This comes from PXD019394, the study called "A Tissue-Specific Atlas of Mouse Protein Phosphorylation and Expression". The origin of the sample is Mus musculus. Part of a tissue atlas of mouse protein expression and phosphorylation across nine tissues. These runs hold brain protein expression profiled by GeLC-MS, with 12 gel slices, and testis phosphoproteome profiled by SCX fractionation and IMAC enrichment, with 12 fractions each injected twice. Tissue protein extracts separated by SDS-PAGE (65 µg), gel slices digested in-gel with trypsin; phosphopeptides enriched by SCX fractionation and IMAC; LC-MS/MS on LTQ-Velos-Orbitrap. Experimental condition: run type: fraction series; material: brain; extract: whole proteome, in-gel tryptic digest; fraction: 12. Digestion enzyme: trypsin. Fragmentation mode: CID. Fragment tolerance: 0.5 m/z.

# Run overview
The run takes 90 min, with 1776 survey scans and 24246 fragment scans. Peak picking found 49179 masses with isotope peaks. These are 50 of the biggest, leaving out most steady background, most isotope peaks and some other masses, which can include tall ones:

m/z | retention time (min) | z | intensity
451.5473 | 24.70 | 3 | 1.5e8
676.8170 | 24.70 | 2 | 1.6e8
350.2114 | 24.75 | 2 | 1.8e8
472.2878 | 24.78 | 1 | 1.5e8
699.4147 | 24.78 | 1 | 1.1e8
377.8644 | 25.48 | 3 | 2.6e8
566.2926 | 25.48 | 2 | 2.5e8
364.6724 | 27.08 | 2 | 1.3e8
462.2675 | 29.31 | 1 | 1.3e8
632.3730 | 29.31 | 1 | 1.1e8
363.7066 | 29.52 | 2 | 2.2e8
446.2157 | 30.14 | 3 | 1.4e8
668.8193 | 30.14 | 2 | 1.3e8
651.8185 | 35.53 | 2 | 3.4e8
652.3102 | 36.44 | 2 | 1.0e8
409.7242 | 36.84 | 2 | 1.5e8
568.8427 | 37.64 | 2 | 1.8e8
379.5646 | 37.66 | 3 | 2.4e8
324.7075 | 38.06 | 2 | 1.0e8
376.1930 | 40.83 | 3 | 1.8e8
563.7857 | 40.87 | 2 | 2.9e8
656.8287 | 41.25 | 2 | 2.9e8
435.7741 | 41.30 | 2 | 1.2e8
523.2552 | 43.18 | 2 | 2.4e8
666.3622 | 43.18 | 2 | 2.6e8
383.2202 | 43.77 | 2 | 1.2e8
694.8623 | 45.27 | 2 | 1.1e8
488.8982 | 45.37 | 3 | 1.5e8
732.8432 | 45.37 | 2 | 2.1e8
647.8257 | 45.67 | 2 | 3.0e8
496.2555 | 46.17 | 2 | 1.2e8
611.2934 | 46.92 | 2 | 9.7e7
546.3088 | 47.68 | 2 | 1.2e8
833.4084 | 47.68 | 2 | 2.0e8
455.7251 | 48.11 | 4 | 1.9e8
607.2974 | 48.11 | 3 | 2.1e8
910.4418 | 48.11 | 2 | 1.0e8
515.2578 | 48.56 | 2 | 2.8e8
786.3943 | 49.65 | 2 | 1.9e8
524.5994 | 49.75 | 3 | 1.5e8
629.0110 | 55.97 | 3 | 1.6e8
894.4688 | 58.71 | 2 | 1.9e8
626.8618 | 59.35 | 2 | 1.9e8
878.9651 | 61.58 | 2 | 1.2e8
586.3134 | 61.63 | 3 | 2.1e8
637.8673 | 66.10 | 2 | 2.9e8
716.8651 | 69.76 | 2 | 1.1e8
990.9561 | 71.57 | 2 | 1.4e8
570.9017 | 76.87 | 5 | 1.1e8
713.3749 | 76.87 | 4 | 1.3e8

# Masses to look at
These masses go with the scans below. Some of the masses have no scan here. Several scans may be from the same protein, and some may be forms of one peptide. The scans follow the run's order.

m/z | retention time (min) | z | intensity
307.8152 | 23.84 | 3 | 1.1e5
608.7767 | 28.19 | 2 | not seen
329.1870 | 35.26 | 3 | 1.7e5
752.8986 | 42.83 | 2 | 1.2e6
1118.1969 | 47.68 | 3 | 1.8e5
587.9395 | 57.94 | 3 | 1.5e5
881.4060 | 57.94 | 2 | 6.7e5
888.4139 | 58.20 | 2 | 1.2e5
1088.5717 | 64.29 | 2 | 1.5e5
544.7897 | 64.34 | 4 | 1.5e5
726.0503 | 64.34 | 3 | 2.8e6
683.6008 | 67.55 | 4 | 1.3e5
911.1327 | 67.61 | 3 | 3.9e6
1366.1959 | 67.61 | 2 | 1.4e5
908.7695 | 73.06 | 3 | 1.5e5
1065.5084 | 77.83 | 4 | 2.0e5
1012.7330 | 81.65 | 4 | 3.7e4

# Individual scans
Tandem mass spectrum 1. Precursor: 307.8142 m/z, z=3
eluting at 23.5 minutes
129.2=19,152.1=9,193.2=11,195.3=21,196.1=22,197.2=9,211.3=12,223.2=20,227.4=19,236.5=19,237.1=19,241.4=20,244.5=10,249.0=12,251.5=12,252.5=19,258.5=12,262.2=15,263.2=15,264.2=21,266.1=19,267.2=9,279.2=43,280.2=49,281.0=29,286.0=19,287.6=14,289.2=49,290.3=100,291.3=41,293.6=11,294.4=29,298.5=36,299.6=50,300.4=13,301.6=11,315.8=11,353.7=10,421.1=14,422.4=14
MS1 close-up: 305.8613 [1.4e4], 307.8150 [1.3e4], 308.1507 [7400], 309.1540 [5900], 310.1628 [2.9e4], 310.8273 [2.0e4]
Putative peptide: unidentified

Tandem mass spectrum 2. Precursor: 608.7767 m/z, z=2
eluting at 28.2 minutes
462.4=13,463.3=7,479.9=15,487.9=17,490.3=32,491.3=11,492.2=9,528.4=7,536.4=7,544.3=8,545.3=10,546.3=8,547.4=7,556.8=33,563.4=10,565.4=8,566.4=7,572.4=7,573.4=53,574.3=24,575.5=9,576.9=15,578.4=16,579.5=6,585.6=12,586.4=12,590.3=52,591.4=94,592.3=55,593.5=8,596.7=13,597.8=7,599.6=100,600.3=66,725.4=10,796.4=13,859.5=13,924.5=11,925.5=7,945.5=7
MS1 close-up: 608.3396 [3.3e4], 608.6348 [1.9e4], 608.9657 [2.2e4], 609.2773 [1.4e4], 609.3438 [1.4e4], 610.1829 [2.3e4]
Putative peptide: YEQAFESSQK (fairly confident, 90%)
Protein: Protein yippee-like 3 (Ypel3, P61237)
Peak identities: 578.4 y5 | 725.4 y6 | 796.4 y7 | 924.5 y8 | 492.2 b4 | 599.6 p-H2O²⁺ | 579.5 y5 isotope | 925.5 y8 isotope

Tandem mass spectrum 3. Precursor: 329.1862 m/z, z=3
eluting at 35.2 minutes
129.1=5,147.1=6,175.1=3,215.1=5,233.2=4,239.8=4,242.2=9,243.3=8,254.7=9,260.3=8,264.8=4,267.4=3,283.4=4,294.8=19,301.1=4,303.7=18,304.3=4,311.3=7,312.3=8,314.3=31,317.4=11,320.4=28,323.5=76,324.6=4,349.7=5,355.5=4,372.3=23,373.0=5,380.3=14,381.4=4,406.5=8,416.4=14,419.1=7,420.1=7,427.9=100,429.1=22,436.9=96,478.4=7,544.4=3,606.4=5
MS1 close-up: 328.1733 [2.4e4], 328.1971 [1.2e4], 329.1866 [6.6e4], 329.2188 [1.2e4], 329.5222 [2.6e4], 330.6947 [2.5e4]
Putative peptide: LEHQFALK (confident, 99%)
Protein: Lysosomal alpha-mannosidase (Man2b1, O09159)
Peak identities: 147.1 y1 | 260.3 y2 | 478.4 y4 | 239.8 y4²⁺ | 606.4 y5 | 303.7 y5²⁺ | 372.3 y6²⁺ | 436.9 y7²⁺ | 380.3 b3 | 254.7 b4²⁺ | 242.2 y2-H2O | 314.3 y3-NH3 | 427.9 y7-H2O²⁺ | 323.5 p-H2O³⁺ | 381.4 b3 isotope

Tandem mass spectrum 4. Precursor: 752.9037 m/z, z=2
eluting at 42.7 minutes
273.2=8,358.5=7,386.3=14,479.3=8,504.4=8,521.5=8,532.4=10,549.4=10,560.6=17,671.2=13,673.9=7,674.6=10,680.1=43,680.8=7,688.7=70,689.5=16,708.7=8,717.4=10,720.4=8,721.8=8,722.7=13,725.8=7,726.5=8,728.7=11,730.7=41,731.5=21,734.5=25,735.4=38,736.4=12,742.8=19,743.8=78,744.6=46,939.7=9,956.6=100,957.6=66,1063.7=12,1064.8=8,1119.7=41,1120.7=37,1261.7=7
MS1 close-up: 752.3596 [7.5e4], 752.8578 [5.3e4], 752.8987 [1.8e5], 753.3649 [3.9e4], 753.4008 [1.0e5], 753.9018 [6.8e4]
Putative peptide: SANIYPNFRPTPK (tentative, 55%); or something else (tentative, 45%)
Protein: NADH dehydrogenase [ubiquinone] 1 beta subcomplex subunit 4 (Ndufb4, Q9CQC7), if the peptide is right
Peak identities: 956.6 y8 | 1119.7 y9 | 560.6 y9²⁺ | 673.9 y11²⁺ | 273.2 b3 | 386.3 b4 | 549.4 b5 | 1063.7 b9 | 1261.7 b11 | 680.1 b12²⁺ | 532.4 b5-NH3 | 358.5 a4 | 521.5 a5 | 743.8 p-H2O²⁺ | 957.6 y8 isotope | 1064.8 b9 isotope

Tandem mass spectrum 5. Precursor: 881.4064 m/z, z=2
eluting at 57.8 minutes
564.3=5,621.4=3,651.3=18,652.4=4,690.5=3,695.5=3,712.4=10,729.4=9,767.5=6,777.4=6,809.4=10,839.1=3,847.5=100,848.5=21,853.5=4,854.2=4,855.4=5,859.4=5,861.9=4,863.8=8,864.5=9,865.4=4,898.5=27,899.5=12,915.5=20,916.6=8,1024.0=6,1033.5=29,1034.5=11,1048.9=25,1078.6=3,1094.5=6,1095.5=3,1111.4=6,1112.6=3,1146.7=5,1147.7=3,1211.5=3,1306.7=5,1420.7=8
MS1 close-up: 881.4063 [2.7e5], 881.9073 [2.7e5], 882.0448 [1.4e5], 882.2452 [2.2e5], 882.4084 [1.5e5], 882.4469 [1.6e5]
Putative peptide: NNINC(cam)LWPVSC(cam)QEK (confident, 99%)
Protein: Lymphocyte antigen 6E (Ly6e, Q64253)
Peak identities: 564.3 y4 | 651.3 y5 | 847.5 y7 | 1033.5 y8 | 1146.7 y9 | 1306.7 y10 | 1420.7 y11 | 767.5 y12²⁺ | 729.4 b6 | 915.5 b7 | 712.4 b6-NH3 | 898.5 b7-NH3 | 1094.5 b9-NH3 | 652.4 y5 isotope | 848.5 y7 isotope | 899.5 b7-NH3 isotope | 916.6 b7 isotope | 1034.5 y8 isotope | 1095.5 b9-NH3 isotope | 1147.7 y9 isotope

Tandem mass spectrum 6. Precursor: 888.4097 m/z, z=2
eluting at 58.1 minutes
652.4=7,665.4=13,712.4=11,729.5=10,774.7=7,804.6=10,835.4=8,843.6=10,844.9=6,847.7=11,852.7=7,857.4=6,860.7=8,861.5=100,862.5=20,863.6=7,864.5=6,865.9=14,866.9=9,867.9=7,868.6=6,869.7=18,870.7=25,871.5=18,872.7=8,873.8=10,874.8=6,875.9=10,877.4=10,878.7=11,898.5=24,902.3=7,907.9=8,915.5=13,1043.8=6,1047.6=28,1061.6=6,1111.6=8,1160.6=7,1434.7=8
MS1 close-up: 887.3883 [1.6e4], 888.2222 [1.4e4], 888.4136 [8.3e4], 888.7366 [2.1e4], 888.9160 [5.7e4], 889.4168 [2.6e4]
Putative peptide: NNINC(cam)LWPVSC(pam)QEK (doubtful, 35%); or something else (leaning, 65%)
Protein: Lymphocyte antigen 6E (Ly6e, Q64253), if the peptide is right
Peak identities: 665.4 y5 | 861.5 y7 | 1047.6 y8 | 1160.6 y9 | 1434.7 y11 | 774.7 y12²⁺ | 729.5 b6 | 915.5 b7 | 1111.6 b9 | 712.4 b6-NH3 | 898.5 b7-NH3 | 862.5 y7 isotope

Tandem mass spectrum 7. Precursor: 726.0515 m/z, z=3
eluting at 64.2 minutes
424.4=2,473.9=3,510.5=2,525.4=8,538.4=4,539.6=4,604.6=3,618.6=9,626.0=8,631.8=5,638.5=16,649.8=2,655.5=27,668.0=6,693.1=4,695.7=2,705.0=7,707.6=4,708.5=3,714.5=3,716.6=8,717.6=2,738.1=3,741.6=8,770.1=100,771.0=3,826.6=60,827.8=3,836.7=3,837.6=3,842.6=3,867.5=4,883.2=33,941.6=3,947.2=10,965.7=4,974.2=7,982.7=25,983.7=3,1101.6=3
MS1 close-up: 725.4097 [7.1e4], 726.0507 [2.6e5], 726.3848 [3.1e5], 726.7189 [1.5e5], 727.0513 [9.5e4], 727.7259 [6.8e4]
Putative peptide: VLAQLLGM(ox)VC(cam)EVRPQVHPN (confident, 99%)
Protein: V-type proton ATPase subunit G 2 (Atp6v1g2, Q9WTT4)
Peak identities: 538.4 y9²⁺ | 618.6 y10²⁺ | 668.0 y11²⁺ | 741.6 y12²⁺ | 770.1 y13²⁺ | 826.6 y14²⁺ | 883.2 y15²⁺ | 947.2 y16²⁺ | 982.7 y17²⁺ | 655.5 y17³⁺ | 525.4 b5 | 638.5 b6 | 695.7 b7 | 842.6 b8 | 941.6 b9 | 1101.6 b10

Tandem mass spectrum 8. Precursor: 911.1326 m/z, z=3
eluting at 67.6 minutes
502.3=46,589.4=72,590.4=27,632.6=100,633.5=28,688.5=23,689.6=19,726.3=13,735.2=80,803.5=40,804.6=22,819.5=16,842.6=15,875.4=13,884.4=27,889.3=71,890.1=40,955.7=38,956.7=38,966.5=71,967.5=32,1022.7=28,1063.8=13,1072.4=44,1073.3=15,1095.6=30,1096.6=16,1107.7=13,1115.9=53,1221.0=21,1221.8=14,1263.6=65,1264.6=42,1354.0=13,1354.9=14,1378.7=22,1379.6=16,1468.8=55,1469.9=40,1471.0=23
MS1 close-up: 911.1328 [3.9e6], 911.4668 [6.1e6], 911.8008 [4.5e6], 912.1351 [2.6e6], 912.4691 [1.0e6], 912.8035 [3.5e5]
Putative peptide: YKPAPLATLPSTLDPAEYDVSPETR (fairly confident, 90%)
Protein: NADH dehydrogenase [ubiquinone] 1 beta subcomplex subunit 4 (Ndufb4, Q9CQC7)
Peak identities: 502.3 y4 | 589.4 y5 | 688.5 y6 | 803.5 y7 | 966.5 y8 | 1095.6 y9 | 1263.6 y11 | 632.6 y11²⁺ | 1378.7 y12 | 889.3 y16²⁺ | 1221.0 y23²⁺ | 842.6 b8 | 955.7 b9 | 1468.8 b14 | 735.2 b14²⁺ | 1072.4 b20²⁺ | 1115.9 b21²⁺ | 726.3 b14-H2O²⁺ | 1022.7 b19²⁺ or y19-H2O²⁺ | 590.4 y5 isotope | 804.6 y7 isotope | 967.5 y8 isotope | 1096.6 y9 isotope | 1264.6 y11 isotope | 1379.6 y12 isotope | 1469.9 b14 isotope

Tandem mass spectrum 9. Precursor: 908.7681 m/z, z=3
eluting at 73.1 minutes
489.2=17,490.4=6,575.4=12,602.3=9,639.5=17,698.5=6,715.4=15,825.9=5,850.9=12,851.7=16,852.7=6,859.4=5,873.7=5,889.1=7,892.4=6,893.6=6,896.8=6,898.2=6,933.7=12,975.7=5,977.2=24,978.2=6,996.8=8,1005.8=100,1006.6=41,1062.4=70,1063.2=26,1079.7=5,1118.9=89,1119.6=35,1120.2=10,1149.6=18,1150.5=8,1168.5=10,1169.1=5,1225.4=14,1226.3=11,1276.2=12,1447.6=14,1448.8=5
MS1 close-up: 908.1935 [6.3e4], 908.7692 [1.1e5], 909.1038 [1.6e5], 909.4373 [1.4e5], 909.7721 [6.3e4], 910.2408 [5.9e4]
Putative peptide: DC(cam)NVILGSAQEFLKPSDSFSAGEPR (fairly confident, 90%)
Protein: N-alpha-acetyltransferase 38, NatC auxiliary subunit (Naa38, Q9D2U5)
Peak identities: 1149.6 y11 | 575.4 y11²⁺ | 639.5 y12²⁺ | 898.2 y16²⁺ | 933.7 y17²⁺ | 977.2 y18²⁺ | 1005.8 y19²⁺ | 1062.4 y20²⁺ | 1118.9 y21²⁺ | 1168.5 y22²⁺ | 1225.4 y23²⁺ | 489.2 b4 | 602.3 b5 | 715.4 b6 | 859.4 b8 | 1447.6 b13 | 889.1 y16-H2O²⁺ | 698.5 b6-NH3 | 1150.5 y11 isotope | 1448.8 b13 isotope

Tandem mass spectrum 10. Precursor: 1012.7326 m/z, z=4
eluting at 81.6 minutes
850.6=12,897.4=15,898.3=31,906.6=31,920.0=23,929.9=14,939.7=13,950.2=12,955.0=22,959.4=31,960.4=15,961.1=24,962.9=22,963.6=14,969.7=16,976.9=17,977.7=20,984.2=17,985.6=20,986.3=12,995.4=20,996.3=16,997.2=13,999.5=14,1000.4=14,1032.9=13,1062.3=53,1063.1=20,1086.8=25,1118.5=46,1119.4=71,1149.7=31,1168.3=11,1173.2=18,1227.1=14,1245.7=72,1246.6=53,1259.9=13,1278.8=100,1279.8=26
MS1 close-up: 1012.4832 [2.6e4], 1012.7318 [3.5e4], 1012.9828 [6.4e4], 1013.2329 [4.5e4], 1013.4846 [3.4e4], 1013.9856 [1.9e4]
Putative peptide: TLVGC(cam)FLC(cam)TDRDC(cam)NVILGSAQEFLKPSDSFSAGEPR as its M+1 isotope (fairly confident, 85%); or something else (doubtful, 15%)
Protein: N-alpha-acetyltransferase 38, NatC auxiliary subunit (Naa38, Q9D2U5)
Peak identities: 850.6 y8 | 1149.7 y11 | 976.9 y18²⁺ | 1062.3 y20²⁺ | 1118.5 y21²⁺ | 1168.3 y22²⁺ | 1245.7 y33³⁺ | 906.6 b15²⁺ | 962.9 b16²⁺

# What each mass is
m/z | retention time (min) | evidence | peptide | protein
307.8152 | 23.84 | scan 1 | unassigned | -
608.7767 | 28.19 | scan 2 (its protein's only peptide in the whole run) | YEQAFESSQK | Ypel3 (rests on one peptide)
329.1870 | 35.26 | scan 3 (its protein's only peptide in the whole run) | LEHQFALK | Man2b1 (rests on one peptide)
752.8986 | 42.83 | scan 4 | SANIYPNFRPTPK (uncertain) | Ndufb4, if the peptide is right
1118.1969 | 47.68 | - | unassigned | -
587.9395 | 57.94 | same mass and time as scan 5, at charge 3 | NNINC(cam)LWPVSC(cam)QEK | Ly6e
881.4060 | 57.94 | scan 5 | NNINC(cam)LWPVSC(cam)QEK | Ly6e
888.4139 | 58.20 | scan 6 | NNINC(cam)LWPVSC(pam)QEK (only a guess) | Ly6e, if the peptide is right
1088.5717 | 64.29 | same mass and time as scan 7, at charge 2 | VLAQLLGM(ox)VC(cam)EVRPQVHPN | Atp6v1g2
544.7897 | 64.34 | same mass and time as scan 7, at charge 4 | VLAQLLGM(ox)VC(cam)EVRPQVHPN | Atp6v1g2
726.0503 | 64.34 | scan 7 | VLAQLLGM(ox)VC(cam)EVRPQVHPN | Atp6v1g2
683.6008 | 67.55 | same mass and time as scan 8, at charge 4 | YKPAPLATLPSTLDPAEYDVSPETR | Ndufb4
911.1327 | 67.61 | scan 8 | YKPAPLATLPSTLDPAEYDVSPETR | Ndufb4
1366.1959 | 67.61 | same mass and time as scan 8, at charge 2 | YKPAPLATLPSTLDPAEYDVSPETR | Ndufb4
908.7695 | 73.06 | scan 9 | DC(cam)NVILGSAQEFLKPSDSFSAGEPR | Naa38
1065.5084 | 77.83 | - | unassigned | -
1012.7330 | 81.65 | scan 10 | TLVGC(cam)FLC(cam)TDRDC(cam)NVILGSAQEFLKPSDSFSAGEPR as its M+1 isotope | Naa38

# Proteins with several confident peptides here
- Scans 9 and 10: 2 peptides of N-alpha-acetyltransferase 38, NatC auxiliary subunit (Naa38, Q9D2U5). These scans cover residues 62-97 of its 125 residues.